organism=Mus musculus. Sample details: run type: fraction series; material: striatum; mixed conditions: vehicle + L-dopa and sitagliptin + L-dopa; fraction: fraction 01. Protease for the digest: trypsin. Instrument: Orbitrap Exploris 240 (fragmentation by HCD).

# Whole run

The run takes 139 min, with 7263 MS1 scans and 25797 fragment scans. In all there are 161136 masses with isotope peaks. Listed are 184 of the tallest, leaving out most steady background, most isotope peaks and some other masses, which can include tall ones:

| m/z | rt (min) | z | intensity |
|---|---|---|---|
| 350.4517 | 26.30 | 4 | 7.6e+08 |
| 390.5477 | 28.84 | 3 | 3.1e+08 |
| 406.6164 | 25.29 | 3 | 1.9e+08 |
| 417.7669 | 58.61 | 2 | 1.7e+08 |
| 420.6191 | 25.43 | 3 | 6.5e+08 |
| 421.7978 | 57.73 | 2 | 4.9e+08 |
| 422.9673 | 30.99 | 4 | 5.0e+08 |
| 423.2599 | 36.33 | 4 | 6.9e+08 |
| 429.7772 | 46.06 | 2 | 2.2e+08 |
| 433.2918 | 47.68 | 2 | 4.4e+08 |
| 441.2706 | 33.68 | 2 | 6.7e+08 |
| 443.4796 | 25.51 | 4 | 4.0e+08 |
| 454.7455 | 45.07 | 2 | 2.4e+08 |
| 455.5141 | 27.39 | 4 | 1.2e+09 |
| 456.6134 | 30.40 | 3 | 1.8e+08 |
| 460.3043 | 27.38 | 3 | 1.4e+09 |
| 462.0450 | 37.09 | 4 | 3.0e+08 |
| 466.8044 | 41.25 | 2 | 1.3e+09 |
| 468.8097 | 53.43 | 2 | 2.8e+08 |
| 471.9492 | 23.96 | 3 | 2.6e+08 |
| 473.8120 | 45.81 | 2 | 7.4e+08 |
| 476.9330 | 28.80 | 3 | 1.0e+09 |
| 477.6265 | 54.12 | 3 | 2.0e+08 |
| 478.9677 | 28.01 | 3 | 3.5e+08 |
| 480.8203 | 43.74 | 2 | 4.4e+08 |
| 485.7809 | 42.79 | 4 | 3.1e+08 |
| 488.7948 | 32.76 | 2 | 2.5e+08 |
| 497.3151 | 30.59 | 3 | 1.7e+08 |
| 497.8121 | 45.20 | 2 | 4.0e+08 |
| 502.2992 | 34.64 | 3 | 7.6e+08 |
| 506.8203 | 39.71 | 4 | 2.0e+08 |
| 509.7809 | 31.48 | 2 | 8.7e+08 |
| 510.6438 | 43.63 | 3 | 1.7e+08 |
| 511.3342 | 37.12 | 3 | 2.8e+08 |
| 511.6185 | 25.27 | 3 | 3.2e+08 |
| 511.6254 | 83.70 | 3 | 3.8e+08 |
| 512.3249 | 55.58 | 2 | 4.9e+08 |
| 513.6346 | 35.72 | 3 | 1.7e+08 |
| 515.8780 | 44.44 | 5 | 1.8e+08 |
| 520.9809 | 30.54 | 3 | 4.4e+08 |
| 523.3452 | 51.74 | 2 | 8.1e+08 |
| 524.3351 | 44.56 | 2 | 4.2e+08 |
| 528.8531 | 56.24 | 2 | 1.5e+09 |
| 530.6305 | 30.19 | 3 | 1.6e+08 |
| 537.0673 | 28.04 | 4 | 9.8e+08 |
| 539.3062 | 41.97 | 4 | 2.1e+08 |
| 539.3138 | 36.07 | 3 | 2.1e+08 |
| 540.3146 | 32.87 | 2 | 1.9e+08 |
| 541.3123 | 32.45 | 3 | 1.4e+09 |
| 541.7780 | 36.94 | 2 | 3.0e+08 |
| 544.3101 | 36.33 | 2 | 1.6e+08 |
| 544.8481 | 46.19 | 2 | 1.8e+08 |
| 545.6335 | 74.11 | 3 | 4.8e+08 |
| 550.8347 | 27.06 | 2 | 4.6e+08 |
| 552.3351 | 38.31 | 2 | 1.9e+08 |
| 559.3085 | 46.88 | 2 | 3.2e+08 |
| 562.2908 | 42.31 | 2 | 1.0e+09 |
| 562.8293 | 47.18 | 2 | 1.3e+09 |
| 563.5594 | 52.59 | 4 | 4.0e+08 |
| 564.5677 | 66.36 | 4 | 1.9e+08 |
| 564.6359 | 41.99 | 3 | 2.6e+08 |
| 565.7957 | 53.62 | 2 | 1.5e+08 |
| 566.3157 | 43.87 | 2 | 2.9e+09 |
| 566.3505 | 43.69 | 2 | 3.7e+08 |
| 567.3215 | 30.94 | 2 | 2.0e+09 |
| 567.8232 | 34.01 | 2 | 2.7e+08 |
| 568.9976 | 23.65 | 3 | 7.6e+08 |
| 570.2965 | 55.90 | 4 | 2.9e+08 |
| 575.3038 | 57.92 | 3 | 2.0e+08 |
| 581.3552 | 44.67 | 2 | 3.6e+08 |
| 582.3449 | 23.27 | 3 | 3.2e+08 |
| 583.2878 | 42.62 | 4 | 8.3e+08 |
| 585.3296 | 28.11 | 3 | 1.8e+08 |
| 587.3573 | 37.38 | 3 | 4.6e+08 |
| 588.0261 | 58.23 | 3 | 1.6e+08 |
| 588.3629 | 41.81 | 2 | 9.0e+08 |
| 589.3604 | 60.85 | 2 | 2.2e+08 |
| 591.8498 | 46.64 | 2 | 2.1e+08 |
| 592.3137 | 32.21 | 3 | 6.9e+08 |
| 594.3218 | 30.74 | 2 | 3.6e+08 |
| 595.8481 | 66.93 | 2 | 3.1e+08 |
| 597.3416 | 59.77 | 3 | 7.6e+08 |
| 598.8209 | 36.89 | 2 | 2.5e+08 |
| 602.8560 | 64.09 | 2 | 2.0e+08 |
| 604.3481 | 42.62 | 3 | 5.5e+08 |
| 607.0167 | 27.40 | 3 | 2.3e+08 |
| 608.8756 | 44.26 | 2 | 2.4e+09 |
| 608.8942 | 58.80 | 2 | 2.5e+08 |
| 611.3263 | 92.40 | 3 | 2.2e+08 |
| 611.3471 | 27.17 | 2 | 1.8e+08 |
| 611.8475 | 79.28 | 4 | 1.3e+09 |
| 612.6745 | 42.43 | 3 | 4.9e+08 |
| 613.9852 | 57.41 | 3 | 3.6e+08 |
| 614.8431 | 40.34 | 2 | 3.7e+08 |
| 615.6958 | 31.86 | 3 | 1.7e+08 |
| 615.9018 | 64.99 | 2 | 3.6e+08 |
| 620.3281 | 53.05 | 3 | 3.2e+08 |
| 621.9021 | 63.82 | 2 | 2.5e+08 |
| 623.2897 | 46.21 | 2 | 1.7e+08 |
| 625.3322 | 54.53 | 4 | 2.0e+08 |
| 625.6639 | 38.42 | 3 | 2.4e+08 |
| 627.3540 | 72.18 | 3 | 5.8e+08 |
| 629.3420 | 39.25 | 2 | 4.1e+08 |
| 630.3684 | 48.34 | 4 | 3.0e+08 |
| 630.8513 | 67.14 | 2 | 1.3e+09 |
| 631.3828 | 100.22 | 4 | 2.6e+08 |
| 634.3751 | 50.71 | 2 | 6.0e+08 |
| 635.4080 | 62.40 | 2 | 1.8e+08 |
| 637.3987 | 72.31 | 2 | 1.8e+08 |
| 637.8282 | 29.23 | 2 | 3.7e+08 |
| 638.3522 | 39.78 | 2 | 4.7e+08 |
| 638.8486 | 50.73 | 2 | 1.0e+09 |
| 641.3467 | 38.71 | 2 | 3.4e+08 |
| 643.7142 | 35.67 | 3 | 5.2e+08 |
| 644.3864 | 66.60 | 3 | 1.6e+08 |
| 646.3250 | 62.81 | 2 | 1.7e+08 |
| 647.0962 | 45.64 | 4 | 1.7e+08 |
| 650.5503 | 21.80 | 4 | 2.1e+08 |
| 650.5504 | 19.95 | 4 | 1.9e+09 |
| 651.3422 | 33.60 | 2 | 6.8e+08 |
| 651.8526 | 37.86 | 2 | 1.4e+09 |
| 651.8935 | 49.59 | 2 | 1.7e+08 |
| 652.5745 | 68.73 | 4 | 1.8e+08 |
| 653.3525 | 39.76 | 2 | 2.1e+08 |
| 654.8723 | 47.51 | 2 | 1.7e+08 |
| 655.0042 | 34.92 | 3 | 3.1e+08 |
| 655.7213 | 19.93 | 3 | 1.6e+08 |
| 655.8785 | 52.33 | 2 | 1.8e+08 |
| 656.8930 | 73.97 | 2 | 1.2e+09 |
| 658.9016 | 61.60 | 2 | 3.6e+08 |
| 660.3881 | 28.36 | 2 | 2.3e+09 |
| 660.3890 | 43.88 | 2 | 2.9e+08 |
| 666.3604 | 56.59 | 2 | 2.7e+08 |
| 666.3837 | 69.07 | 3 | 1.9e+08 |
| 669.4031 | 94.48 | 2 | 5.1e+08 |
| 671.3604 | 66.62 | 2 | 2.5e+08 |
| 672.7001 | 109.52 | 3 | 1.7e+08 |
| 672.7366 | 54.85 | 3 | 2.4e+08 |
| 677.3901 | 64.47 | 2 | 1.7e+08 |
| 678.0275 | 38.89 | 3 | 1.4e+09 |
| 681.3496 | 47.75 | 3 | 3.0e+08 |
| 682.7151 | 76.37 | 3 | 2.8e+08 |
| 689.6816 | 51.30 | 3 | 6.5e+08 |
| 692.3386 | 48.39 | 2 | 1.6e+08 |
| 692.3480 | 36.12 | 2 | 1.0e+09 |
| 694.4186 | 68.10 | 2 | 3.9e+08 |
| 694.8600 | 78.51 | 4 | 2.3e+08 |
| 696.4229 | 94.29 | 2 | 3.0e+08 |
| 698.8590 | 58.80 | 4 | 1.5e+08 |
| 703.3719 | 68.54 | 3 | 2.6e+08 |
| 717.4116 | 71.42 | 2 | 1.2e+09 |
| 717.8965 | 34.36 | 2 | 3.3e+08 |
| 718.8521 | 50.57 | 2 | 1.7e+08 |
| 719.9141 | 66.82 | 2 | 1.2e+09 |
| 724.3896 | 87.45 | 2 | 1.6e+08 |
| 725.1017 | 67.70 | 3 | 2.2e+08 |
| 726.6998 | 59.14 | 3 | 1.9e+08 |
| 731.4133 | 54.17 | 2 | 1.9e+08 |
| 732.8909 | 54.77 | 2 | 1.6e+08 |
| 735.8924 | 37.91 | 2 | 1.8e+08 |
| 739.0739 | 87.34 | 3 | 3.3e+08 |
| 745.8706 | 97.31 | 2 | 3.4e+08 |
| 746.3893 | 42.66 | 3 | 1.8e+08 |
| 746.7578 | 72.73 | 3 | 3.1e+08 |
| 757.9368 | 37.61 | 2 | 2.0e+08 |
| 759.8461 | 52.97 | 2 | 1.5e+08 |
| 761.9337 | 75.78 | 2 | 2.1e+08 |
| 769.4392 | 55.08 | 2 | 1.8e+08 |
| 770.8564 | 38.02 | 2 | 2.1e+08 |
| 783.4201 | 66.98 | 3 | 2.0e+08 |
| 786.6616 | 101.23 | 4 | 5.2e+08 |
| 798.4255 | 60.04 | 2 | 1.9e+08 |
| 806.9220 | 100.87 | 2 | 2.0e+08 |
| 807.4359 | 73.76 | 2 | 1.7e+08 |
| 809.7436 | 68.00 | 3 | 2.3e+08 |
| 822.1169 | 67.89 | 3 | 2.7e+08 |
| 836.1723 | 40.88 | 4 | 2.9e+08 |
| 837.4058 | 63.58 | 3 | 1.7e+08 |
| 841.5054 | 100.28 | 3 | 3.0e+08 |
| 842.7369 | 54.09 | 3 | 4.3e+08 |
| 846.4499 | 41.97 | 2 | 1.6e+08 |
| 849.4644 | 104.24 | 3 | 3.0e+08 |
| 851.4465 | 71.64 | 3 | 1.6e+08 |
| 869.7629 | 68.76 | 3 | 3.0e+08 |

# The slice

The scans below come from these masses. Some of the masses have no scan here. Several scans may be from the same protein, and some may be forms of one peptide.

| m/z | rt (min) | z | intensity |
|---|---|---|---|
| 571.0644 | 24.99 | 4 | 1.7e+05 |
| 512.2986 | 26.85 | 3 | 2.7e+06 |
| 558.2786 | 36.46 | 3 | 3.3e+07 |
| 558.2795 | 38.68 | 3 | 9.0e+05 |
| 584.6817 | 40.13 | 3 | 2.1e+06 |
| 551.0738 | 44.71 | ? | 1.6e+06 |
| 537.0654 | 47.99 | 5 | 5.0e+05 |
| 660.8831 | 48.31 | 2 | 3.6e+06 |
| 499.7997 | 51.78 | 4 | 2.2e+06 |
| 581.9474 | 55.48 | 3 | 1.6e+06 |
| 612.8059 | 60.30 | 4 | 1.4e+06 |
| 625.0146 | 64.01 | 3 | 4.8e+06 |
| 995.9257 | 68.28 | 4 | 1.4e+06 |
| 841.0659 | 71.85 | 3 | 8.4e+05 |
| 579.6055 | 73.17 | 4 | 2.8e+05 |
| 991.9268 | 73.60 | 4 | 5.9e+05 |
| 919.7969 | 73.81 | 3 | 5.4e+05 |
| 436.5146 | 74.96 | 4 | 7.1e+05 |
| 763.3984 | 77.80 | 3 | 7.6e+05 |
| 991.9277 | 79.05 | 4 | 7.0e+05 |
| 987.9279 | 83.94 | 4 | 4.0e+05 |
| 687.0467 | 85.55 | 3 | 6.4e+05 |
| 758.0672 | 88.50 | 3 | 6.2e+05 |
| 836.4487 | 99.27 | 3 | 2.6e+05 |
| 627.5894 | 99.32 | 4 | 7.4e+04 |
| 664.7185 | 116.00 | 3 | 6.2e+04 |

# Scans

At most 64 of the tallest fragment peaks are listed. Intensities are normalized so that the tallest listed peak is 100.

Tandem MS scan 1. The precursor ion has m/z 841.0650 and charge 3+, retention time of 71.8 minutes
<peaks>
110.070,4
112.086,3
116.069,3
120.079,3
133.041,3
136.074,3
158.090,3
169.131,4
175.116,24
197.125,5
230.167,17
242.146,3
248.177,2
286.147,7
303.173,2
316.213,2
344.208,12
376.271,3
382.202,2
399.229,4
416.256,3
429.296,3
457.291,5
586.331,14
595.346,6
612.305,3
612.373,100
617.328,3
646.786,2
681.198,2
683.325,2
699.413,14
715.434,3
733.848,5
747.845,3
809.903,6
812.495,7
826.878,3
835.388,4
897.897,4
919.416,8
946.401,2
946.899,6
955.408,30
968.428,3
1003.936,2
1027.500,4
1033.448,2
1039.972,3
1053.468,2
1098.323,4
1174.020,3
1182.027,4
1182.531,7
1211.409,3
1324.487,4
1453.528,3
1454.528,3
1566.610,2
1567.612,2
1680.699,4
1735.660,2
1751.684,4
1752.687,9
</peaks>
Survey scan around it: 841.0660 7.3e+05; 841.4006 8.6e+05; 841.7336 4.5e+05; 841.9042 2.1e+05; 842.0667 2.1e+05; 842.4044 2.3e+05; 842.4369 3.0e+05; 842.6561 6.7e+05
Peak labels:
mz,ion
175.116,y1 +R
303.173,y2 +Q
416.256,y3 +L
612.373,y5 +PV
1027.500,y9
968.428,y16²⁺
344.208,b1 +[TMT6plex]-N
457.291,b2 +I
586.331,b3 +E
699.413,b4 +L
812.495,b5 +I
158.090,y1-NH3
286.147,y2-NH3
399.229,y3-NH3
595.346,y5-NH3
316.213,a1
429.296,a2
835.388,prec-NH3³⁺
169.131,internal PV-CO
197.125,internal PV
242.146,internal LQ
112.086,Imm-R-NH3
133.041,Imm-C(cam)
230.167,tag ion
Sequence: [TMT6plex]-NIELIC[Carbamidomethyl]QENEGENDPVLQR + a sodium ion in place of a proton (+21.982 Da) (site open), probability 90%

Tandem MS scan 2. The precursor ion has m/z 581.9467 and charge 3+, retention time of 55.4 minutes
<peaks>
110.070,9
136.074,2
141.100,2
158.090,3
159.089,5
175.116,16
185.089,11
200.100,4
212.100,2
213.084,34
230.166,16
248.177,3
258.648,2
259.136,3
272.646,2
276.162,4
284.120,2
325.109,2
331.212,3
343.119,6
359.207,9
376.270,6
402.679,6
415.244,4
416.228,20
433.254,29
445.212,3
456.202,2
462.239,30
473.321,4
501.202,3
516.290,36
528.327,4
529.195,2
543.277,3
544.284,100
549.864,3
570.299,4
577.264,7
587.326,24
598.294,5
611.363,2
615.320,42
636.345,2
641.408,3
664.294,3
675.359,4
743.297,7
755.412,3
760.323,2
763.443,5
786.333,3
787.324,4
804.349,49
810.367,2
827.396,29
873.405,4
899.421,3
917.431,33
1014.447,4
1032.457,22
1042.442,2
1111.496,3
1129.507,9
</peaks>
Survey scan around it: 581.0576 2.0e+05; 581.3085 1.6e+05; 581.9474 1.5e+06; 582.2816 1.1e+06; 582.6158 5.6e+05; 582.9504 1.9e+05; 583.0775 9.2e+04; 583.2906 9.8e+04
Peak labels:
mz,ion
175.116,y1 +R
276.162,y2 +T
462.239,y3 +W
577.264,y4 +D
664.294,y5 +S
804.349,y7 +GT[Dehydrated]
402.679,y7²⁺
917.431,y8 +L
1032.457,y9 +D
1129.507,y10 +P
359.207,b1 +[TMT6plex]-E
416.228,b2 +G
544.284,b3 +Q
615.320,b4 +A
827.396,b6 +PD
158.090,y1-NH3
259.136,y2-NH3
445.212,y3-NH3
787.324,y7-NH3
899.421,y8-H2O
1014.447,y9-H2O
1111.496,y10-H2O
598.294,b4-NH3
810.367,b6-NH3
331.212,a1
516.290,a3
587.326,a4
185.089,internal PD-CO
200.100,internal QA
213.084,internal PD
284.120,internal APD
343.119,internal GT[Dehydrated]SD
159.089,Imm-W
230.166,tag ion
Sequence: [TMT6plex]-EGQAPDLGT[Dehydrated]SDWTR, probability 85%

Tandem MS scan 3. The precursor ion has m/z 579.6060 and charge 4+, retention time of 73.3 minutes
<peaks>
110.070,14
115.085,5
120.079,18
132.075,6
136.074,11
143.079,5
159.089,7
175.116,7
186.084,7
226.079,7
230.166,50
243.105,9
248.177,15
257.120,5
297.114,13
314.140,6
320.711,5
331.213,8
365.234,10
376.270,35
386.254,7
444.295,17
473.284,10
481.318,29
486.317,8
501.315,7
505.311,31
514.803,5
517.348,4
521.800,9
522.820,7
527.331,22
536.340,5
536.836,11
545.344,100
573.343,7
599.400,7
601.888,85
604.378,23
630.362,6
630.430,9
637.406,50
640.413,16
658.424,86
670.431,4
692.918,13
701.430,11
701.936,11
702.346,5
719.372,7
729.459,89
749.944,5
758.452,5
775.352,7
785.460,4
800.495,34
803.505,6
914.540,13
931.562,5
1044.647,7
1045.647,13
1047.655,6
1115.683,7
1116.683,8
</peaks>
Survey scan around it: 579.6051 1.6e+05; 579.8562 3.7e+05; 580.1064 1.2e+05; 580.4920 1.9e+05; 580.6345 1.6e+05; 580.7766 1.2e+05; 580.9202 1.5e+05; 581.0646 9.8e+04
Peak labels:
mz,ion
376.270,y1 +K[TMT6plex]
505.311,y2 +E
604.378,y3 +V
481.318,y4²⁺ +K[TMT6plex]
601.888,y6²⁺ +LQ
637.406,y7²⁺ +A
701.430,y8²⁺ +Q
758.452,y9²⁺ +N
331.213,b1 +[TMT6plex]-T
444.295,b2 +L
545.344,b3 +T
658.424,b4 +L
729.459,b5 +A
800.495,b6 +A
914.540,b7 +N
536.340,y5-H2O²⁺
536.836,y5-NH3²⁺
692.918,y8-NH3²⁺
749.944,y9-NH3²⁺
785.460,y10-NH3²⁺
527.331,b3-H2O
640.413,b4-H2O
517.348,a3
630.430,a4
115.085,internal AA-CO
143.079,internal AA
186.084,internal AN
243.105,internal NQ
257.120,internal AAN
314.140,internal ANQ
486.317,internal QK[TMT6plex]
599.400,internal LQK[TMT6plex]
670.431,internal ALQK[TMT6plex]
230.166,tag ion
701.936,y8²⁺+i
Sequence: [TMT6plex]-TLTLAANQALQK[TMT6plex]VEK[TMT6plex], probability 99%

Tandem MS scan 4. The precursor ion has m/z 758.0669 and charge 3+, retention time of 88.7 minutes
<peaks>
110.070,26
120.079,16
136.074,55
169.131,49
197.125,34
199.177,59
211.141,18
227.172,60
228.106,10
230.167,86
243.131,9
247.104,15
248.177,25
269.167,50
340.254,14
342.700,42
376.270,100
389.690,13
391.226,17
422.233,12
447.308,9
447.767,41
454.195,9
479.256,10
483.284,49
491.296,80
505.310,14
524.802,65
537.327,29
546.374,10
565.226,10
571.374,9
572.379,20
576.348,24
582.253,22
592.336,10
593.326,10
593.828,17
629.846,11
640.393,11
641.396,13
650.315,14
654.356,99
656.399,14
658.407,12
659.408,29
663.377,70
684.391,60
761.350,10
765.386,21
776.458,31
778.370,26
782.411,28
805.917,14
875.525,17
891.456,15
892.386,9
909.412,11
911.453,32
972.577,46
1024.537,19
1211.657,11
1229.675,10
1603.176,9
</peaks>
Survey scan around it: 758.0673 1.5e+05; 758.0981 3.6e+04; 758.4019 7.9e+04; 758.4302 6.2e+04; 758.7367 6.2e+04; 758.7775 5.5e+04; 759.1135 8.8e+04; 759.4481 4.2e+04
Peak labels:
mz,ion
376.270,y1 +K[TMT6plex]
491.296,y2 +D
654.356,y3 +Y
782.411,y4 +Q
911.453,y5 +E
1024.537,y6 +L
227.172,b2 +LI
340.254,b3 +L
875.525,b10
765.386,y4-NH3
199.177,a2
422.233,internal PVGPA
479.256,internal PVGPAG
136.074,Imm-Y
230.167,tag ion
Sequence: LILPVGPAGGNQMLEQYDK[TMT6plex], probability 99%

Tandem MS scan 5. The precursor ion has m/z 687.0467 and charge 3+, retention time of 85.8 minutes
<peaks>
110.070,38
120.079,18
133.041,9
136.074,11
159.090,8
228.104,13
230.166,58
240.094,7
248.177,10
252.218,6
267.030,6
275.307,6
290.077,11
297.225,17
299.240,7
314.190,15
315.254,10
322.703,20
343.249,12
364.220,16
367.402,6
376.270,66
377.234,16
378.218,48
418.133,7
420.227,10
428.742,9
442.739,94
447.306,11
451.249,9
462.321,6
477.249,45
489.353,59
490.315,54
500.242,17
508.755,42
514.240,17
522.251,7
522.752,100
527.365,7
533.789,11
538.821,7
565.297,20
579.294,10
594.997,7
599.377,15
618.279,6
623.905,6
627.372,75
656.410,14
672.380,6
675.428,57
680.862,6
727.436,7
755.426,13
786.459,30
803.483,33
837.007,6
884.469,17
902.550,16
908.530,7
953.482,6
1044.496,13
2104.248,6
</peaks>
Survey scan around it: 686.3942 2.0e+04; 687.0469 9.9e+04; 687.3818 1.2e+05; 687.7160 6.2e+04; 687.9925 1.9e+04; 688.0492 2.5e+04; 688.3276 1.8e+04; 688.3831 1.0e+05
Peak labels:
mz,ion
376.270,y1 +K[TMT6plex]
489.353,y2 +L
675.428,y3 +W
803.483,y4 +Q
902.550,y5 +V
377.234,b1 +[TMT6plex]-F
490.315,b2 +I
627.372,b3 +H
314.190,b3²⁺
755.426,b4 +Q
378.218,b4²⁺
884.469,b5 +E
442.739,b5²⁺
1044.496,b6 +C[Carbamidomethyl]
522.752,b6²⁺
579.294,b7²⁺ +L
786.459,y4-NH3
514.240,b6-NH3²⁺
462.321,a2
599.377,a3
727.436,a4
290.077,internal EC[Carbamidomethyl]
418.133,internal QEC[Carbamidomethyl]
110.070,Imm-H
120.079,Imm-F
133.041,Imm-C(cam)
159.090,Imm-W
230.166,tag ion
Sequence: [TMT6plex]-FIHQEC[Carbamidomethyl]LVQWLK[TMT6plex], probability 99%

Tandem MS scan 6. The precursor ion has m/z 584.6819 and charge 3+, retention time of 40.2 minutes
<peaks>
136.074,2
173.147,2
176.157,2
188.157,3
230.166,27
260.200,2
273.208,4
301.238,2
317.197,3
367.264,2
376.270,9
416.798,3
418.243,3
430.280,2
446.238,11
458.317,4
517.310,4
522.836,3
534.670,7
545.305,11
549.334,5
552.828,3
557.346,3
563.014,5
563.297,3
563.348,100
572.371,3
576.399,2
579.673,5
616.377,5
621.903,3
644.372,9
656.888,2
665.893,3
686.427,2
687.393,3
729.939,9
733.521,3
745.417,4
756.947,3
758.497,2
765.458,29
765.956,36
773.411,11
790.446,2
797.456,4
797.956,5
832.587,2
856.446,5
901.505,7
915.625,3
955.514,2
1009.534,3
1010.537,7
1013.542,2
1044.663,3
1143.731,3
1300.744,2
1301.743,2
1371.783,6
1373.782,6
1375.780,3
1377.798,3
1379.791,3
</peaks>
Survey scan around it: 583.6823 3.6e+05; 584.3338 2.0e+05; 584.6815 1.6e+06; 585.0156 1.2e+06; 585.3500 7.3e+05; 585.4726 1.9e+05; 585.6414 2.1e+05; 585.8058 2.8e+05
Peak labels:
mz,ion
376.270,y1 +K[TMT6plex]
733.521,y2 +K[TMT6plex]
367.264,y2²⁺
832.587,y3 +V
416.798,y3²⁺
317.197,b1 +[TMT6plex]-S
446.238,b2 +E
545.305,b3 +V
644.372,b4 +V
773.411,b5 +E
915.625,y4-CH4SO
1044.663,y5-CH4SO
1143.731,y6-CH4SO
856.446,b6-CH4SO
955.514,b7-CH4SO
418.243,a2
517.310,a3
616.377,a4
745.417,a5
563.348,prec-CH4SO³⁺
230.166,tag ion
Sequence: [TMT6plex]-SEVVEM[Oxidation]VK[TMT6plex]K[TMT6plex], probability 99%

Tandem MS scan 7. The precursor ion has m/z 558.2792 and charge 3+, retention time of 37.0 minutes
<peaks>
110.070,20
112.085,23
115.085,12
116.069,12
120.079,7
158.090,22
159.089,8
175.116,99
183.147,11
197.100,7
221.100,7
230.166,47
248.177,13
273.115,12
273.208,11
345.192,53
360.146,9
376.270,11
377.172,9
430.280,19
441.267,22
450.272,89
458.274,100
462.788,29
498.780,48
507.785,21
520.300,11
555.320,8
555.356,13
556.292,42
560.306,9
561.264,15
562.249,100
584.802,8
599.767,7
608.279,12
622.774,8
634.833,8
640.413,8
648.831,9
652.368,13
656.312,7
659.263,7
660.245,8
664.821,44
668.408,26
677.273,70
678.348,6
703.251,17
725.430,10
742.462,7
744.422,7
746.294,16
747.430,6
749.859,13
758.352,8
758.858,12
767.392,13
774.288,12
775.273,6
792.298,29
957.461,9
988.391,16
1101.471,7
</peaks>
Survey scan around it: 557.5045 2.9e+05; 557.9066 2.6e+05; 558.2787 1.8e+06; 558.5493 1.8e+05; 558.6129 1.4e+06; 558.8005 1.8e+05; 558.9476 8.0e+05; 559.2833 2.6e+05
Peak labels:
mz,ion
175.116,y1 +R
377.172,y3 +SD
562.249,y5 +GQ
677.273,y6 +N[Deamidated]
792.298,y7 +D
608.279,y11²⁺
664.821,y12²⁺ +L
345.192,b1 +[TMT6plex]-D
458.274,b2 +L
555.320,b3 +P
668.408,b4 +L
725.430,b5 +G
441.267,b6²⁺ +R
498.780,b7²⁺ +D
556.292,b8²⁺ +N[Deamidated]
584.802,b9²⁺ +G
648.831,b10²⁺ +Q
749.859,b12²⁺ +SD
158.090,y1-NH3
273.115,y2-NH3
360.146,y3-NH3
659.263,y6-H2O
660.245,y6-NH3
774.288,y7-H2O
775.273,y7-NH3
988.391,y9-NH3
1101.471,y10-NH3
599.767,y11-NH3²⁺
656.312,y12-NH3²⁺
430.280,a2
640.413,a4
112.085,Imm-R-NH3
230.166,tag ion
Sequence: [TMT6plex]-DLPLGRDN[Deamidated]GQSDR, probability 99%

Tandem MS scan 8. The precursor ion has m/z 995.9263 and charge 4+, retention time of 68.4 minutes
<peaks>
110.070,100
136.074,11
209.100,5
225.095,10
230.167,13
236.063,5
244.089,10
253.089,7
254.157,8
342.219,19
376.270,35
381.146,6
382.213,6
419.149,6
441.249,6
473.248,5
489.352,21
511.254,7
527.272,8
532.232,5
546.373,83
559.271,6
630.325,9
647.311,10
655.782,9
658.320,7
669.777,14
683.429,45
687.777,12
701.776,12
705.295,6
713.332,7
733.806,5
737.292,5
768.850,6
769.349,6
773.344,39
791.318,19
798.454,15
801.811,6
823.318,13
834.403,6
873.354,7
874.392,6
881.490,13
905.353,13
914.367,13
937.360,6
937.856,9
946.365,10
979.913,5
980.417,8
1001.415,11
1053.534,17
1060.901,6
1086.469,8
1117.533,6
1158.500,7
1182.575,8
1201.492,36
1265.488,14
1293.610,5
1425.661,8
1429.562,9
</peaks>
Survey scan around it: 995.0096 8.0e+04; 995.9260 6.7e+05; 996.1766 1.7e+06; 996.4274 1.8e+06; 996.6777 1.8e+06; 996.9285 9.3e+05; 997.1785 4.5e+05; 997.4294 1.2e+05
Peak labels:
mz,ion
376.270,y1 +K[TMT6plex]
489.352,y2 +L
546.373,y3 +G
683.429,y4 +H
342.219,y4²⁺
798.454,y5 +D
473.248,y6²⁺ +M[Oxidation]
1117.533,y8 +GD
559.271,y8²⁺
1001.415,b8
937.360,b16²⁺
881.490,y6-CH4SO
441.249,y6-CH4SO²⁺
1053.534,y8-CH4SO
527.272,y8-CH4SO²⁺
1182.575,y9-CH4SO
1425.661,y11-CH4SO
1429.562,b12-CH4SO
1060.901,b18-NH3²⁺
209.100,internal HA
225.095,internal DH-CO
244.089,internal QD
253.089,internal DH
254.157,internal PR
381.146,internal DHAG
382.213,internal PRQ
511.254,internal PRQE
658.320,internal PRQEF
773.344,internal PRQEFD
110.070,Imm-H
136.074,Imm-Y
230.167,tag ion
937.856,b16²⁺+i
Sequence: [Acetyl]-ADPRQEFDTM[Oxidation]EDHAGDYTLLQDQEGDM[Oxidation]DHGLK[TMT6plex], probability 90%

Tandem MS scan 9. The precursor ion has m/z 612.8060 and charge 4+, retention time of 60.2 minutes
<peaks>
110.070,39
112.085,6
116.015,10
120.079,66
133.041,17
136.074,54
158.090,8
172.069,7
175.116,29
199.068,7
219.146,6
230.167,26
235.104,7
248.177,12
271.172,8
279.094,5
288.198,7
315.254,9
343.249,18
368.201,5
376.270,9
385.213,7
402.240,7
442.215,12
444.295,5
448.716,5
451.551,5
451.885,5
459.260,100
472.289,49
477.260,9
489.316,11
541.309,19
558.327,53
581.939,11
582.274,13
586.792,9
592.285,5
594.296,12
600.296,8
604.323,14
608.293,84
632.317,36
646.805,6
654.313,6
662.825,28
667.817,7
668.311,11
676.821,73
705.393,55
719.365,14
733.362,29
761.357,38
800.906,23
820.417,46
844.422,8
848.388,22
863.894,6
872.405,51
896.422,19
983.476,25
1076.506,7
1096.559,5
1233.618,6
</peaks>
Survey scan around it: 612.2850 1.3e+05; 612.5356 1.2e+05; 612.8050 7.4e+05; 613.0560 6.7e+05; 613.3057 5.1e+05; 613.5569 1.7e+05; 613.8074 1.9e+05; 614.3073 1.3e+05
Peak labels:
mz,ion
175.116,y1 +R
288.198,y2 +I
402.240,y3 +N
459.260,y4 +G
558.327,y5 +V
705.393,y6 +F
820.417,y7 +D
983.476,y8 +Y
1096.559,y9 +L
1233.618,y10 +H
800.906,y13²⁺ +PNR
844.422,y14²⁺ +S
343.249,b1 +[TMT6plex]-I
472.289,b2 +E
632.317,b3 +C[Carbamidomethyl]
761.357,b4 +E
848.388,b5 +S
608.293,b8²⁺ +PNR
676.821,b9²⁺ +H
451.551,b9³⁺
733.362,b10²⁺ +L
872.405,b12²⁺ +YD
581.939,b12³⁺
158.090,y1-NH3
271.172,y2-NH3
385.213,y3-NH3
667.817,b9-H2O²⁺
668.311,b9-NH3²⁺
863.894,b12-NH3²⁺
315.254,a1
444.295,a2
604.323,a3
172.069,internal GN
279.094,internal YD
368.201,internal PNR
110.070,Imm-H
112.085,Imm-R-NH3
120.079,Imm-F
133.041,Imm-C(cam)
136.074,Imm-Y
230.167,tag ion
451.885,b9³⁺+i
582.274,b12³⁺+i
Sequence: [TMT6plex]-IEC[Carbamidomethyl]ESPNRHLYDFVGNIR, probability 99%

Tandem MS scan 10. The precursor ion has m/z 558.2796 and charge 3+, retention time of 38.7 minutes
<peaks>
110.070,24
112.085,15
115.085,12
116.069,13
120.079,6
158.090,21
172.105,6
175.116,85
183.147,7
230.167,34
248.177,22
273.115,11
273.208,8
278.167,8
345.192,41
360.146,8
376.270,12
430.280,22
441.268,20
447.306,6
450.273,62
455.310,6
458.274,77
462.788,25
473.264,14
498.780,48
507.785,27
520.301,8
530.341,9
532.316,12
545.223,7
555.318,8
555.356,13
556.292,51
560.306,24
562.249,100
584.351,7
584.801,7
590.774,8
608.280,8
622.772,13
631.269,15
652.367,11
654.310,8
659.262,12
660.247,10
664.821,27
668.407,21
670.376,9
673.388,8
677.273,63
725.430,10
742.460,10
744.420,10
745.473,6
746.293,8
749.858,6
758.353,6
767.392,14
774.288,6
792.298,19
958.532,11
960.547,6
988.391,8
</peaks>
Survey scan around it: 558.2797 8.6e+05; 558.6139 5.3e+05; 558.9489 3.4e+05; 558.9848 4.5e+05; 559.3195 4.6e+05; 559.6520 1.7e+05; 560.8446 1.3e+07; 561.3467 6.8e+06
Same precursor as scan 7, but 2 min later. Shared peaks include that scan's b9²⁺, b12²⁺, y1, y5, y6, y7, y11²⁺ and y12²⁺.
Peak labels:
mz,ion
175.116,y1 +R
562.249,y5
677.273,y6 +N[Deamidated]
792.298,y7 +D
608.280,y11²⁺
664.821,y12²⁺ +L
345.192,b1 +[TMT6plex]-D
458.274,b2 +L
668.407,b4 +PL
725.430,b5 +G
441.268,b6²⁺ +R
498.780,b7²⁺ +D
556.292,b8²⁺ +N[Deamidated]
584.801,b9²⁺ +G
749.858,b12²⁺ +QSD
158.090,y1-NH3
273.115,y2-NH3
360.146,y3-NH3
545.223,y5-NH3
659.262,y6-H2O
660.247,y6-NH3
774.288,y7-H2O
988.391,y9-NH3
430.280,a2
654.310,internal PLGRDN[Deamidated]
112.085,Imm-R-NH3
230.167,tag ion
Sequence: [TMT6plex]-DLPLGRDN[Deamidated]GQSDR, probability 99%

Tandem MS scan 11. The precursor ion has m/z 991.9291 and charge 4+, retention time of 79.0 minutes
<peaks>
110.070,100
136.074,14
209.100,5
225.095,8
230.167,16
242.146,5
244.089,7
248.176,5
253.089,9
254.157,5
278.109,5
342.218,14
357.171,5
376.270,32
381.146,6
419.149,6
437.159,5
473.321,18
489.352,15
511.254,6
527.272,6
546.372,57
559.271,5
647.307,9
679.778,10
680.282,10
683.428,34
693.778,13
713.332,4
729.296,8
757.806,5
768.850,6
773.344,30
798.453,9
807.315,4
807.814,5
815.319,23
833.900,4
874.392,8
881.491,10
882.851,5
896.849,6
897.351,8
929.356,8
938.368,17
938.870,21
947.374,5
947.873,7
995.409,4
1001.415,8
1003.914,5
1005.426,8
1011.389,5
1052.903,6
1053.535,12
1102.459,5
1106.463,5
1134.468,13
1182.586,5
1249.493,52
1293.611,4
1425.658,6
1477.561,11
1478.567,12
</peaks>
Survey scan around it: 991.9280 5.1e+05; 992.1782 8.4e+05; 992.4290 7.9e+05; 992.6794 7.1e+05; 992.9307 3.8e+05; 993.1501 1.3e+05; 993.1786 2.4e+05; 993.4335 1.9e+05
Against scan 8, this peptide measures about 15.99 Da lighter. Shared peaks include that scan's b8, y1, y2, y3, y4, y4²⁺, y5 and y8²⁺. Shifted by that mass, divided by the ion's charge: that scan's b16²⁺ to 929.356.
Peak labels:
mz,ion
376.270,y1 +K[TMT6plex]
489.352,y2 +L
546.372,y3 +G
683.428,y4 +H
342.218,y4²⁺
798.453,y5 +D
559.271,y8²⁺ +GDM[Oxidation]
1001.415,b8
1102.459,b9 +T
1477.561,b12 +MED
807.814,b13²⁺ +H
929.356,b16²⁺ +AGD
881.491,y6-CH4SO
1053.535,y8-CH4SO
527.272,y8-CH4SO²⁺
1425.658,y11-CH4SO
1052.903,b18-NH3²⁺
209.100,internal HA
225.095,internal DH-CO
242.146,internal LQ
244.089,internal QD
253.089,internal DH
254.157,internal PR
357.171,internal LQD
381.146,internal DHAG
437.159,internal GDYT
511.254,internal PRQE
773.344,internal PRQEFD
110.070,Imm-H
136.074,Imm-Y
230.167,tag ion
1478.567,b12+i
Sequence: [Acetyl]-ADPRQEFDTMEDHAGDYTLLQDQEGDM[Oxidation]DHGLK[TMT6plex], probability 90%

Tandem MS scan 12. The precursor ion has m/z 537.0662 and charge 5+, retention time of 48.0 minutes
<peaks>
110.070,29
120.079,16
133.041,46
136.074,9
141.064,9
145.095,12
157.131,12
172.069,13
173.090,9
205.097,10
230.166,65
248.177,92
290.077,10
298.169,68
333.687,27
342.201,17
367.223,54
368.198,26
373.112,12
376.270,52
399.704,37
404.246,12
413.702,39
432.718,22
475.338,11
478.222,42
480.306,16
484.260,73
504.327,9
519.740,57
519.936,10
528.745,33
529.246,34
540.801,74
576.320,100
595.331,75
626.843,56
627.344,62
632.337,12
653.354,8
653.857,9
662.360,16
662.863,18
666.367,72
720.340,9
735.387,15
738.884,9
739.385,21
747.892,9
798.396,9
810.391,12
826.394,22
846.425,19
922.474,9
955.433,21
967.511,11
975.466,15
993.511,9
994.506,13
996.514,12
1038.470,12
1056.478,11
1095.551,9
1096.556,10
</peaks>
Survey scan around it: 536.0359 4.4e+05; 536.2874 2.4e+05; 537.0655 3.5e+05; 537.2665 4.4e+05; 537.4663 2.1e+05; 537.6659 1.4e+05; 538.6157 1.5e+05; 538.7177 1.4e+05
Peak labels: none made
Sequence: not identified

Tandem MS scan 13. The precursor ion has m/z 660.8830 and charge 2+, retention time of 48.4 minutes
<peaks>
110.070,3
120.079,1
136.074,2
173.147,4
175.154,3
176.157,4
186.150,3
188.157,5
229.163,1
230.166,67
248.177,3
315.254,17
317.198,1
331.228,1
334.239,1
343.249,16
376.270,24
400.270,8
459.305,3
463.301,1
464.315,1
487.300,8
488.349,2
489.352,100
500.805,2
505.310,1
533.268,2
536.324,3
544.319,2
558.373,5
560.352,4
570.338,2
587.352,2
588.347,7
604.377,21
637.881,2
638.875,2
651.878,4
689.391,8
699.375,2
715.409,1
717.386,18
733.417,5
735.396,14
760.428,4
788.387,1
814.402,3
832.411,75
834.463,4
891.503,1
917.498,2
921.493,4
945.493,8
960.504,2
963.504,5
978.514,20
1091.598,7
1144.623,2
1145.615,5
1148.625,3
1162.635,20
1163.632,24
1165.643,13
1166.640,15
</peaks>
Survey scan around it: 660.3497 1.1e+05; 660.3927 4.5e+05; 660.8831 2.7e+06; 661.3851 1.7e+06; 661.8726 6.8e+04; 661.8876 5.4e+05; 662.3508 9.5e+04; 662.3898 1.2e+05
Peak labels:
mz,ion
376.270,y1 +K[TMT6plex]
489.352,y2 +L
604.377,y3 +N[Deamidated]
733.417,y4 +E
834.463,y5 +T
921.493,y6 +S
978.514,y7 +G
343.249,b1 +[TMT6plex]-I
400.270,b2 +G
487.300,b3 +S
588.347,b4 +T
717.386,b5 +E
832.411,b6 +N[Deamidated]
945.493,b7 +L
587.352,y3-NH3
715.409,y4-H2O
960.504,y7-H2O
570.338,b4-H2O
699.375,b5-H2O
814.402,b6-H2O
315.254,a1
459.305,a3
560.352,a4
689.391,a5
917.498,a7
651.878,prec-H2O²⁺
230.166,tag ion
Sequence: [TMT6plex]-IGSTEN[Deamidated]LK[TMT6plex], probability 99%

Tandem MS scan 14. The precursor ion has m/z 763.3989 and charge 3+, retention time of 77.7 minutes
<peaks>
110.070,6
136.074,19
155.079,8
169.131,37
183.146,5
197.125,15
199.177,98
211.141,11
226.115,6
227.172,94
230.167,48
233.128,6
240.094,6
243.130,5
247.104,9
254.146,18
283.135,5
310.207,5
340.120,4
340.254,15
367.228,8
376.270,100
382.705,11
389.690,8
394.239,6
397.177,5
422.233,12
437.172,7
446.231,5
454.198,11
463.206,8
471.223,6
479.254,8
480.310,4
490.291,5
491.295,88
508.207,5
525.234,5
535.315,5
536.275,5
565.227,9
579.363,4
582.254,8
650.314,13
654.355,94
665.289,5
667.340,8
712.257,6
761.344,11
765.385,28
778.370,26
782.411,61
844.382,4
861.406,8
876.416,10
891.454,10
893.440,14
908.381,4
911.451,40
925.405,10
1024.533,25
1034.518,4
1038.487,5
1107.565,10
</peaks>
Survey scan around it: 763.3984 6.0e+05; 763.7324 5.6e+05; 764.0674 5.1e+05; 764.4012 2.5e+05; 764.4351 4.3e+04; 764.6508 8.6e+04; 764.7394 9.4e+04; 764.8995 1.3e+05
Relative to scan 4, the neutral mass is about 16.00 Da heavier. The peaks in common include scan 4's b2, b3, y1, y2, y3, y4, y5 and y6.
Peak labels:
mz,ion
376.270,y1 +K[TMT6plex]
491.295,y2 +D
654.355,y3 +Y
782.411,y4 +Q
911.451,y5 +E
1024.533,y6 +L
650.314,y8²⁺ +QM[Oxidation]
227.172,b2 +LI
340.254,b3 +L
765.385,y4-NH3
382.705,y4-H2O²⁺
893.440,y5-H2O
1107.565,y7-CH4SO
199.177,a2
155.079,internal GP
169.131,internal PV-CO
183.146,internal LP-CO
197.125,internal PV
211.141,internal LP
226.115,internal GPA
243.130,internal LE
254.146,internal PVG
283.135,internal GPAG
310.207,internal LPV
367.228,internal LPVG
397.177,internal PAGGN
422.233,internal PVGPA
479.254,internal PVGPAG
525.234,internal PAGGNQ
136.074,Imm-Y
230.167,tag ion
Sequence: LILPVGPAGGNQM[Oxidation]LEQYDK[TMT6plex], probability 98%

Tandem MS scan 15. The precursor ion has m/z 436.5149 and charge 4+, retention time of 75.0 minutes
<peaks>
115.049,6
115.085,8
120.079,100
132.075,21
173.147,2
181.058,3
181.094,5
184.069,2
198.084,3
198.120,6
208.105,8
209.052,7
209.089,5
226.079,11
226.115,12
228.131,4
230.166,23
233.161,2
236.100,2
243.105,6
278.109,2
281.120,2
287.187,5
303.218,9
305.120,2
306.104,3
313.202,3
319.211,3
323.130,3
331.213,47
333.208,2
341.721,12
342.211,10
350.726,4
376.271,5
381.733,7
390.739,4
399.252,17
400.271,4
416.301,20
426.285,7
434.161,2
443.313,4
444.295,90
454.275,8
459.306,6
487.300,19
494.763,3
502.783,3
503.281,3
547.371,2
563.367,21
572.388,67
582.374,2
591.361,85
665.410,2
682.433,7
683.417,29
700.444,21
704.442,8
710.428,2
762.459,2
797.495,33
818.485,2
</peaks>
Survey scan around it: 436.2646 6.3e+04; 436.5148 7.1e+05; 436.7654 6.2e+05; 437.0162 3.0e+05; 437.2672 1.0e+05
Peak labels:
mz,ion
376.271,y1 +K[TMT6plex]
459.306,y2 +T[Dehydrated]
572.388,y3 +L
700.444,y4 +Q
350.726,y4²⁺
797.495,y5 +P
399.252,y5²⁺
331.213,b1 +[TMT6plex]-T
444.295,b2 +I
591.361,b3 +F
704.442,b4 +I
818.485,b5 +N
682.433,y4-H2O
683.417,y4-NH3
341.721,y4-H2O²⁺
342.211,y4-NH3²⁺
390.739,y5-NH3²⁺
454.275,y6-H2O²⁺
426.285,b2-H2O
303.218,a1
416.301,a2
563.367,a3
198.120,internal QP-CO
226.115,internal QP
228.131,internal IN
243.105,internal NQ
120.079,Imm-F
230.166,tag ion
Sequence: [TMT6plex]-TIFINQPQLT[Dehydrated]K[TMT6plex], probability 90%

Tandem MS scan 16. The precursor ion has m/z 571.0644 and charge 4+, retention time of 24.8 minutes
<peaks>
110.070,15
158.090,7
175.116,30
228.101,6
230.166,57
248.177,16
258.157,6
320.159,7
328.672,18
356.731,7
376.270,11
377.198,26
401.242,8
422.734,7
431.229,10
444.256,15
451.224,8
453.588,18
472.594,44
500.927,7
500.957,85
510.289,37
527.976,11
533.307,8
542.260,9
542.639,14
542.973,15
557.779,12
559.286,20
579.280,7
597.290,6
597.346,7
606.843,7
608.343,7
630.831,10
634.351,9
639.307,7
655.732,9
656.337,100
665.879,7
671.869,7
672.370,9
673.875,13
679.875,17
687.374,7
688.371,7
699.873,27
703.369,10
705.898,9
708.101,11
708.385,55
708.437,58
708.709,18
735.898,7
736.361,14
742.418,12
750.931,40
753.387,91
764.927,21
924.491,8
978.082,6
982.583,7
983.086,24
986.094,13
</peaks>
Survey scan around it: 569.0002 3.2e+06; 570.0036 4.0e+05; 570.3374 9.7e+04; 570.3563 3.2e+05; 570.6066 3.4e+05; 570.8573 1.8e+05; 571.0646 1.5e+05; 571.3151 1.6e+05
Peak labels:
mz,ion
175.116,y1 +R
431.229,y3 +QQ
559.286,y4 +Q
656.337,y5 +P
328.672,y5²⁺
753.387,y6 +P
377.198,y6²⁺
258.157,b2²⁺ +[TMT6plex]-ER
679.875,b7²⁺
453.588,b7³⁺
708.385,b8²⁺ +G
472.594,b8³⁺
764.927,b9²⁺ +I
510.289,b9³⁺
542.639,b10³⁺ +P
158.090,y1-NH3
542.260,y4-NH3
639.307,y5-NH3
320.159,y5-NH3²⁺
736.361,y6-NH3
597.346,b3-NH3
606.843,b6-NH3²⁺
699.873,b8-NH3²⁺
451.224,internal PPQQ
579.280,internal PPQQQ
230.166,tag ion
542.973,b10³⁺+i
Sequence: [TMT6plex]-ERVEEK[TMT6plex]EGIPPQQQR, probability 99%

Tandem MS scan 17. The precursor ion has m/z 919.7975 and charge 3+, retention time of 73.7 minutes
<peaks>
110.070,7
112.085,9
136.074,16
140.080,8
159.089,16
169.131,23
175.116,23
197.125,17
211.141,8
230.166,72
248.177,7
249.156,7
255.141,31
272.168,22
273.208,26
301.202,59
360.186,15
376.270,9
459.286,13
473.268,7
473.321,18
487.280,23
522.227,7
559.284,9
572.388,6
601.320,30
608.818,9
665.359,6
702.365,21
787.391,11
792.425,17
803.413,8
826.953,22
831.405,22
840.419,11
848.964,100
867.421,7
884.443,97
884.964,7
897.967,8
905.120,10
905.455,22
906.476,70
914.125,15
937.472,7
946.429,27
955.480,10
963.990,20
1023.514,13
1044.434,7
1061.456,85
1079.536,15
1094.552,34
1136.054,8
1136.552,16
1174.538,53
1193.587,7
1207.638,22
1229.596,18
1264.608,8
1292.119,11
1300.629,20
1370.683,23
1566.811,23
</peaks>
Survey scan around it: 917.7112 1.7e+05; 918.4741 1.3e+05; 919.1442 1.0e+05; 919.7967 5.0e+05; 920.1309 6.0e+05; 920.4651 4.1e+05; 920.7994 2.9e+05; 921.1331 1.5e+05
Peak labels:
mz,ion
175.116,y1 +R
272.168,y2 +P
787.391,y8
884.443,y9 +P
792.425,y15²⁺
848.964,y16²⁺ +L
906.476,y17²⁺ +D
963.990,y18²⁺ +D
1136.054,y21²⁺ +NTE
301.202,b1 +[TMT6plex]-A
487.280,b2 +W
601.320,b3 +N
702.365,b4 +T
831.405,b5 +E
946.429,b6 +D
1061.456,b7 +D
1174.538,b8 +L
937.472,b14²⁺
255.141,y2-NH3
867.421,y9-NH3
1023.514,y10-NH3
1094.552,y11-NH3
1207.638,y12-NH3
1566.811,y15-NH3
897.967,y17-NH3²⁺
955.480,y18-NH3²⁺
1044.434,b7-NH3
273.208,a1
459.286,a2
803.413,a5
914.125,prec-NH3³⁺
169.131,internal PV-CO
197.125,internal PV
211.141,internal LP
360.186,internal PVY
473.268,internal LPVY
112.085,Imm-R-NH3
136.074,Imm-Y
159.089,Imm-W
230.166,tag ion
1136.552,y21²⁺+i
Sequence: [TMT6plex]-AWNTEDDLPVYLARPGSAAQTPR, probability 99%

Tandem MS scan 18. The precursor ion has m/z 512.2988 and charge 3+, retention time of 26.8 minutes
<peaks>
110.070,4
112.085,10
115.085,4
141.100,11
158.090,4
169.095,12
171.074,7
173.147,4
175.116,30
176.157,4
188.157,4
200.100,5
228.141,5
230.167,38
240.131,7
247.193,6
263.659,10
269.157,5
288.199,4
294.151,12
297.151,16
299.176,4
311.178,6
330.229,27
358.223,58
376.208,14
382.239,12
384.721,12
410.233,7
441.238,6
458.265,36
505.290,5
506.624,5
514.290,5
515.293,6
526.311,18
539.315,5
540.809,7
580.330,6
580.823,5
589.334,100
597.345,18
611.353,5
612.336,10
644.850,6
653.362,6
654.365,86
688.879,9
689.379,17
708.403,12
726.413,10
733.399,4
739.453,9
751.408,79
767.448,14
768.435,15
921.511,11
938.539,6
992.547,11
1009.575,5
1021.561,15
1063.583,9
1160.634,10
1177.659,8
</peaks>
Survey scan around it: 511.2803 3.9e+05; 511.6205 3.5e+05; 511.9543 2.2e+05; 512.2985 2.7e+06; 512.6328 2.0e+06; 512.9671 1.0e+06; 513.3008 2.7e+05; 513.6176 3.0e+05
Peak labels:
mz,ion
175.116,y1 +R
458.265,y4 +PVS
768.435,y7 +PGR
384.721,y7²⁺
938.539,y9 +GL
1009.575,y10 +A
505.290,y10²⁺
540.809,y11²⁺ +A
1177.659,y12 +P
589.334,y12²⁺
358.223,b1 +[TMT6plex]-Q
526.311,b3 +PA
597.345,b4 +A
654.365,b5 +G
767.448,b6 +L
539.315,b9²⁺ +PGR
158.090,y1-NH3
441.238,y4-NH3
751.408,y7-NH3
376.208,y7-NH3²⁺
921.511,y9-NH3
992.547,y10-NH3
1063.583,y11-NH3
1160.634,y12-NH3
580.823,y12-NH3²⁺
330.229,a1
739.453,a6
506.624,prec-NH3³⁺
141.100,internal PA-CO
169.095,internal PA
200.100,internal AAG
240.131,internal PAA
297.151,internal PAAG
311.178,internal PGR
410.233,internal PAAGL
112.085,Imm-R-NH3
230.167,tag ion
Sequence: [TMT6plex]-QPAAGLPGRPVSR, probability 99%

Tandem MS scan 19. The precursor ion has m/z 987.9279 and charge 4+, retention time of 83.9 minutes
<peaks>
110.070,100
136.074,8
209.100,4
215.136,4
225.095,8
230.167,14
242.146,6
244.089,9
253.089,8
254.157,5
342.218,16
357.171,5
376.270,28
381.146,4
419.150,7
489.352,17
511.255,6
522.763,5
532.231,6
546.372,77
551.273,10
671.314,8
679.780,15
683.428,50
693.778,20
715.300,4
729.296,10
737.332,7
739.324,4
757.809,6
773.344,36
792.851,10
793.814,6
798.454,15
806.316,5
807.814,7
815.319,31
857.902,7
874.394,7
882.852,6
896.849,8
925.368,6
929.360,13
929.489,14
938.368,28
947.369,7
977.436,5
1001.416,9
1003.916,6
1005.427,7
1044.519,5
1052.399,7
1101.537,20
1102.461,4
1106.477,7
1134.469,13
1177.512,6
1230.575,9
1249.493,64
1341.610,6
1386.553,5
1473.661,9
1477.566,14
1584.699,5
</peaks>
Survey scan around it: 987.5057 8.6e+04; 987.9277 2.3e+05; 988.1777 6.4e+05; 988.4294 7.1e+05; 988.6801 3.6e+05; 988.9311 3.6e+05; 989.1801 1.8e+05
Relative to scan 11, the neutral mass is about 16.00 Da lighter. Shared peaks include scan 11's b13²⁺, b16²⁺, y1, y2, y3, y4, y4²⁺ and y5. Shifted by that mass, divided by the ion's charge: that scan's y8²⁺ to 551.273.
Peak labels:
mz,ion
376.270,y1 +K[TMT6plex]
489.352,y2 +L
546.372,y3 +G
683.428,y4 +H
342.218,y4²⁺
798.454,y5 +D
929.489,y6 +M
1044.519,y7 +D
522.763,y7²⁺
1101.537,y8 +G
551.273,y8²⁺
1230.575,y9 +E
1473.661,y11 +DQ
737.332,y11²⁺
857.902,y13²⁺ +LQ
739.324,b6
1001.416,b8 +FD
1102.461,b9 +T
1477.566,b12 +MED
807.814,b13²⁺ +H
929.360,b16²⁺ +AGD
1341.610,y10-NH3
671.314,y10-NH3²⁺
1584.699,y12-NH3
792.851,y12-NH3²⁺
1052.399,b18-H2O²⁺
209.100,internal HA
215.136,internal TL
225.095,internal DH-CO
242.146,internal LQ
244.089,internal QD
253.089,internal DH
254.157,internal PR
357.171,internal LQD
381.146,internal DHAG
511.255,internal PRQE
773.344,internal PRQEFD
110.070,Imm-H
136.074,Imm-Y
230.167,tag ion
Sequence: [Acetyl]-ADPRQEFDTMEDHAGDYTLLQDQEGDMDHGLK[TMT6plex], probability 99%

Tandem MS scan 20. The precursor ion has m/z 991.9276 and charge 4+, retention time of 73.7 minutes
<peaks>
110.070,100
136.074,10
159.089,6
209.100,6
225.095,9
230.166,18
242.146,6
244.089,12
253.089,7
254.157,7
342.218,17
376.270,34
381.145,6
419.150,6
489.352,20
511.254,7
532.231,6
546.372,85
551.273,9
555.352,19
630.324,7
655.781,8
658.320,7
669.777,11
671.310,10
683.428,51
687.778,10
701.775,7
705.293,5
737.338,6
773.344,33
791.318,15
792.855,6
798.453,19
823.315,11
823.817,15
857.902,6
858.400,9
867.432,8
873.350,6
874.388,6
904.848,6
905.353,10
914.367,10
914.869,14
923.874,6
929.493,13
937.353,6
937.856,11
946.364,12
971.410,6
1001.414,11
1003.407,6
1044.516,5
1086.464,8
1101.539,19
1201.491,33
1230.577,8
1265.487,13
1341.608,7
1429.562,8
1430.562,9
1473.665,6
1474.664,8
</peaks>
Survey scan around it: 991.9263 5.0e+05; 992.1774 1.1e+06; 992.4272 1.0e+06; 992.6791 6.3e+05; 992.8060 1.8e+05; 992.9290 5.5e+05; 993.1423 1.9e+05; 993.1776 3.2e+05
Same precursor as scan 11, but 5 min earlier. A modification may sit on another residue here, which would move the fragments between the two sites. Recurring here: that scan's b8, y1, y2, y3, y4, y4²⁺ and y5.
Peak labels:
mz,ion
376.270,y1 +K[TMT6plex]
489.352,y2 +L
546.372,y3 +G
683.428,y4 +H
342.218,y4²⁺
798.453,y5 +D
929.493,y6 +M
1044.516,y7 +D
1101.539,y8 +G
551.273,y8²⁺
1230.577,y9 +E
1473.665,y11 +DQ
737.338,y11²⁺
857.902,y13²⁺ +LQ
1001.414,b8
937.353,b16²⁺
1341.608,y10-NH3
671.310,y10-NH3²⁺
792.855,y12-NH3²⁺
1429.562,b12-CH4SO
209.100,internal HA
225.095,internal DH-CO
242.146,internal LQ
244.089,internal QD
253.089,internal DH
254.157,internal PR
381.145,internal DHAG
511.254,internal PRQE
658.320,internal PRQEF
773.344,internal PRQEFD
110.070,Imm-H
136.074,Imm-Y
230.166,tag ion
858.400,y13²⁺+i
937.856,b16²⁺+i
1430.562,b12-CH4SO+i
1474.664,y11+i
Sequence: [Acetyl]-ADPRQEFDTM[Oxidation]EDHAGDYTLLQDQEGDMDHGLK[TMT6plex], probability 90%

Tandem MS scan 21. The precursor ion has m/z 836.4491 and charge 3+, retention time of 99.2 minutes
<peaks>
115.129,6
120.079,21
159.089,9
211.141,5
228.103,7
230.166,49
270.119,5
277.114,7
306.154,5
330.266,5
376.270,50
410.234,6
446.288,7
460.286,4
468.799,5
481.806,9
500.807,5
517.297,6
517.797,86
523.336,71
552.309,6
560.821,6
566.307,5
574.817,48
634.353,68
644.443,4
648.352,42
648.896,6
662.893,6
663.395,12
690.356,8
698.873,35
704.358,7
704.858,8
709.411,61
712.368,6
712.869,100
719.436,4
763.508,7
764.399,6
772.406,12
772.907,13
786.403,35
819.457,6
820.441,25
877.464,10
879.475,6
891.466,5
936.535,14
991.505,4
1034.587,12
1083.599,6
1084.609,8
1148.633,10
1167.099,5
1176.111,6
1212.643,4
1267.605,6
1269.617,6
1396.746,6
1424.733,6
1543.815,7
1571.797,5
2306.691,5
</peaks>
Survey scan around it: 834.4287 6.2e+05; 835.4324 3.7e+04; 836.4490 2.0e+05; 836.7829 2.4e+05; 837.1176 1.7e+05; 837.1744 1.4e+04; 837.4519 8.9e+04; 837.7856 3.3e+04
Peak labels:
mz,ion
376.270,y1 +K[TMT6plex]
523.336,y2 +F
709.411,y3 +W
936.535,y5 +VQ
1083.599,y6 +F
1212.643,y7 +E
644.443,b2 +[TMT6plex]-GK[TMT6plex]
460.286,b4²⁺ +FQ
1034.587,b5 +D
517.797,b5²⁺
1148.633,b6 +N
574.817,b6²⁺
648.352,b7²⁺ +F
1424.733,b8 +E
712.869,b8²⁺
1571.797,b9 +F
786.403,b9²⁺
819.457,y4-H2O
820.441,y4-NH3
566.307,b6-NH3²⁺
704.358,b8-NH3²⁺
763.508,a3
1396.746,a8
1543.815,a9
277.114,internal FE
120.079,Imm-F
159.089,Imm-W
230.166,tag ion
704.858,b8-NH3²⁺+i
1084.609,y6+i
Sequence: [TMT6plex]-GK[TMT6plex]FQDNFEFVQWFK[TMT6plex], probability 99%

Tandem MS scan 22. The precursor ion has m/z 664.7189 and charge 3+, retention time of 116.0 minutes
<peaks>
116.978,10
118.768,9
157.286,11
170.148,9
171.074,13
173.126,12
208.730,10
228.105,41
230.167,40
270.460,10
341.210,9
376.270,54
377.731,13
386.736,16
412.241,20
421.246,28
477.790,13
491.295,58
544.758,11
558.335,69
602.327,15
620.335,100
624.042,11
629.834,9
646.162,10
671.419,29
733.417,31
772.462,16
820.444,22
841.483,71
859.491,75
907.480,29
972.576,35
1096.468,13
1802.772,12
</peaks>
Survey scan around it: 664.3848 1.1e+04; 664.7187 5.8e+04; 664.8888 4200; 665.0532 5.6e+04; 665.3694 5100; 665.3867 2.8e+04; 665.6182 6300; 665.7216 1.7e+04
Peak labels:
mz,ion
376.270,y1 +K[TMT6plex]
491.295,y2 +D
620.335,y3 +E
733.417,y4 +I
820.444,y5 +S
907.480,y6 +S
558.335,b3 +[TMT6plex]-LSQ
671.419,b4 +L
772.462,b5 +T
859.491,b6 +S
972.576,b7 +L
602.327,y3-H2O
841.483,b6-H2O
230.167,tag ion
Sequence: [TMT6plex]-LSQLTSLLSSIEDK[TMT6plex], probability 99%

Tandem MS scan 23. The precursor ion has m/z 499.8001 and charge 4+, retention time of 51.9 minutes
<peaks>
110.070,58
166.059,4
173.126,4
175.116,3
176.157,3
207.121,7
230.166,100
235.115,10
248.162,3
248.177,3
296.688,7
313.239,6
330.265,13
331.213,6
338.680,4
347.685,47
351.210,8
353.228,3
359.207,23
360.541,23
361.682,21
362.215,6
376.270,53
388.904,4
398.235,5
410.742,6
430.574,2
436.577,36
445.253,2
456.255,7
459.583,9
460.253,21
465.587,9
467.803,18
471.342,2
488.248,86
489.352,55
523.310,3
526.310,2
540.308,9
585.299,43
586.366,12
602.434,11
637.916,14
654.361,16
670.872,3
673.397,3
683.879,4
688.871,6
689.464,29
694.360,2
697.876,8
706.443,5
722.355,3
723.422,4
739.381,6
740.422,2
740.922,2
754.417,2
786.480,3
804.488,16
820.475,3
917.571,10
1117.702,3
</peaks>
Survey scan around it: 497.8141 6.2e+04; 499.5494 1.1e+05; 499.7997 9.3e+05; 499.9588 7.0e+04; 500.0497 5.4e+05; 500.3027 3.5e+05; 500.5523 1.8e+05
Peak labels:
mz,ion
376.270,y1 +K[TMT6plex]
489.352,y2 +L
602.434,y3 +L
689.464,y4 +S
804.488,y5 +D
917.571,y6 +L
637.916,y7²⁺ +K[TMT6plex]
706.443,y8²⁺ +H
359.207,b1 +[TMT6plex]-E
488.248,b2 +E
585.299,b3 +P
722.355,b4 +H
361.682,b4²⁺
540.308,b5²⁺ +K[TMT6plex]
360.541,b5³⁺
398.235,b6³⁺ +L
654.361,b7²⁺ +D
436.577,b7³⁺
697.876,b8²⁺ +S
465.587,b8³⁺
754.417,b9²⁺ +L
471.342,y2-H2O
786.480,y5-H2O
688.871,b8-H2O²⁺
331.213,a1
460.253,a2
694.360,a4
207.121,internal PH-CO
235.115,internal PH
586.366,internal K[TMT6plex]LD
673.397,internal K[TMT6plex]LDS
723.422,internal HK[TMT6plex]LD
820.475,internal PHK[TMT6plex]LD
110.070,Imm-H
230.166,tag ion
Sequence: [TMT6plex]-EEPHK[TMT6plex]LDSLLK[TMT6plex], probability 99%

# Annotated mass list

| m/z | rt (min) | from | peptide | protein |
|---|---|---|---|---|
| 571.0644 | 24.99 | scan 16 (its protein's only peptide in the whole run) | [TMT6plex]-ERVEEK[TMT6plex]EGIPPQQQR | Nedd8 (rests on one peptide) |
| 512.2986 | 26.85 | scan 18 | [TMT6plex]-QPAAGLPGRPVSR | Mapt |
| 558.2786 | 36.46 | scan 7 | [TMT6plex]-DLPLGRDN[Deamidated]GQSDR | Crmp1 |
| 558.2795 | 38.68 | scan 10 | [TMT6plex]-DLPLGRDN[Deamidated]GQSDR | Crmp1 |
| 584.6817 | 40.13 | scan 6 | [TMT6plex]-SEVVEM[Oxidation]VK[TMT6plex]K[TMT6plex] | Atp8a1 |
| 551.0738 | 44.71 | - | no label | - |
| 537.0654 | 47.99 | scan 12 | no label | - |
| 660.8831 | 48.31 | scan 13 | [TMT6plex]-IGSTEN[Deamidated]LK[TMT6plex] | Mapt |
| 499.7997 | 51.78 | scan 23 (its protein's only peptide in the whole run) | [TMT6plex]-EEPHK[TMT6plex]LDSLLK[TMT6plex] | Skt (rests on one peptide) |
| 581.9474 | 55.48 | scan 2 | [TMT6plex]-EGQAPDLGT[Dehydrated]SDWTR | Mapt |
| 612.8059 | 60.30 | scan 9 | [TMT6plex]-IEC[Carbamidomethyl]ESPNRHLYDFVGNIR | Atp8a1 |
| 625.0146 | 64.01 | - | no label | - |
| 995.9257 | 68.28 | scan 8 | [Acetyl]-ADPRQEFDTM[Oxidation]EDHAGDYTLLQDQEGDM[Oxidation]DHGLK[TMT6plex] | Mapt |
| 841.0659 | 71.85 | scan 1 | [TMT6plex]-NIELIC[Carbamidomethyl]QENEGENDPVLQR with a sodium ion in place of a proton (+21.982 Da); the site is not settled | Mapre1 |
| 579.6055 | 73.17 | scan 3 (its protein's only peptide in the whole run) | [TMT6plex]-TLTLAANQALQK[TMT6plex]VEK[TMT6plex] | BC094435 protein (Q0VGN5) (rests on one peptide) |
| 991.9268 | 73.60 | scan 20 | [Acetyl]-ADPRQEFDTM[Oxidation]EDHAGDYTLLQDQEGDMDHGLK[TMT6plex] | Mapt |
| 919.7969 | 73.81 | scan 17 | [TMT6plex]-AWNTEDDLPVYLARPGSAAQTPR | Crmp1 |
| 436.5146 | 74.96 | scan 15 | [TMT6plex]-TIFINQPQLT[Dehydrated]K[TMT6plex] | Atp8a1 |
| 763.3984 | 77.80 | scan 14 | LILPVGPAGGNQM[Oxidation]LEQYDK[TMT6plex] | Pcmt1 |
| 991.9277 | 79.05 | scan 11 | [Acetyl]-ADPRQEFDTMEDHAGDYTLLQDQEGDM[Oxidation]DHGLK[TMT6plex] | Mapt |
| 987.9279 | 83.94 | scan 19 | [Acetyl]-ADPRQEFDTMEDHAGDYTLLQDQEGDMDHGLK[TMT6plex] | Mapt |
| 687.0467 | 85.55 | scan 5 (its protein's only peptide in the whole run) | [TMT6plex]-FIHQEC[Carbamidomethyl]LVQWLK[TMT6plex] | Marchf6 (rests on one peptide) |
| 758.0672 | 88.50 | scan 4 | LILPVGPAGGNQMLEQYDK[TMT6plex] | Pcmt1 |
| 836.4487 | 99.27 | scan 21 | [TMT6plex]-GK[TMT6plex]FQDNFEFVQWFK[TMT6plex] | Mapre1 |
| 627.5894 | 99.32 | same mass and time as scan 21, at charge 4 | [TMT6plex]-GK[TMT6plex]FQDNFEFVQWFK[TMT6plex] | Mapre1 |
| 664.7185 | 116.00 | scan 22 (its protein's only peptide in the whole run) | [TMT6plex]-LSQLTSLLSSIEDK[TMT6plex] | Inpp5d (rests on one peptide) |

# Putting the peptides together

- Scans 1 and 21: 2 peptides of Microtubule-associated protein RP/EB family member 1 (Mapre1, Q61166). These scans cover residues 99-112 and 223-241 of its 268 residues.
- Scans 2, 8, 11, 13, 18, 19 and 20: 4 peptides of Microtubule-associated protein tau (Mapt, P10637). These scans cover residues 2-33, 117-130, 333-345 and 552-559 of its 733 residues.
- Scans 6, 9 and 15: 3 peptides of Phospholipid-transporting ATPase IA (Atp8a1, P70704). These scans cover residues 38-48, 219-236 and 782-790 of its 1164 residues.
- Scans 7, 10 and 17: 2 peptides of Dihydropyrimidinase-related protein 1 (Crmp1, Q6P1J1). These scans cover residues 7-29 and 118-130 of its 686 residues.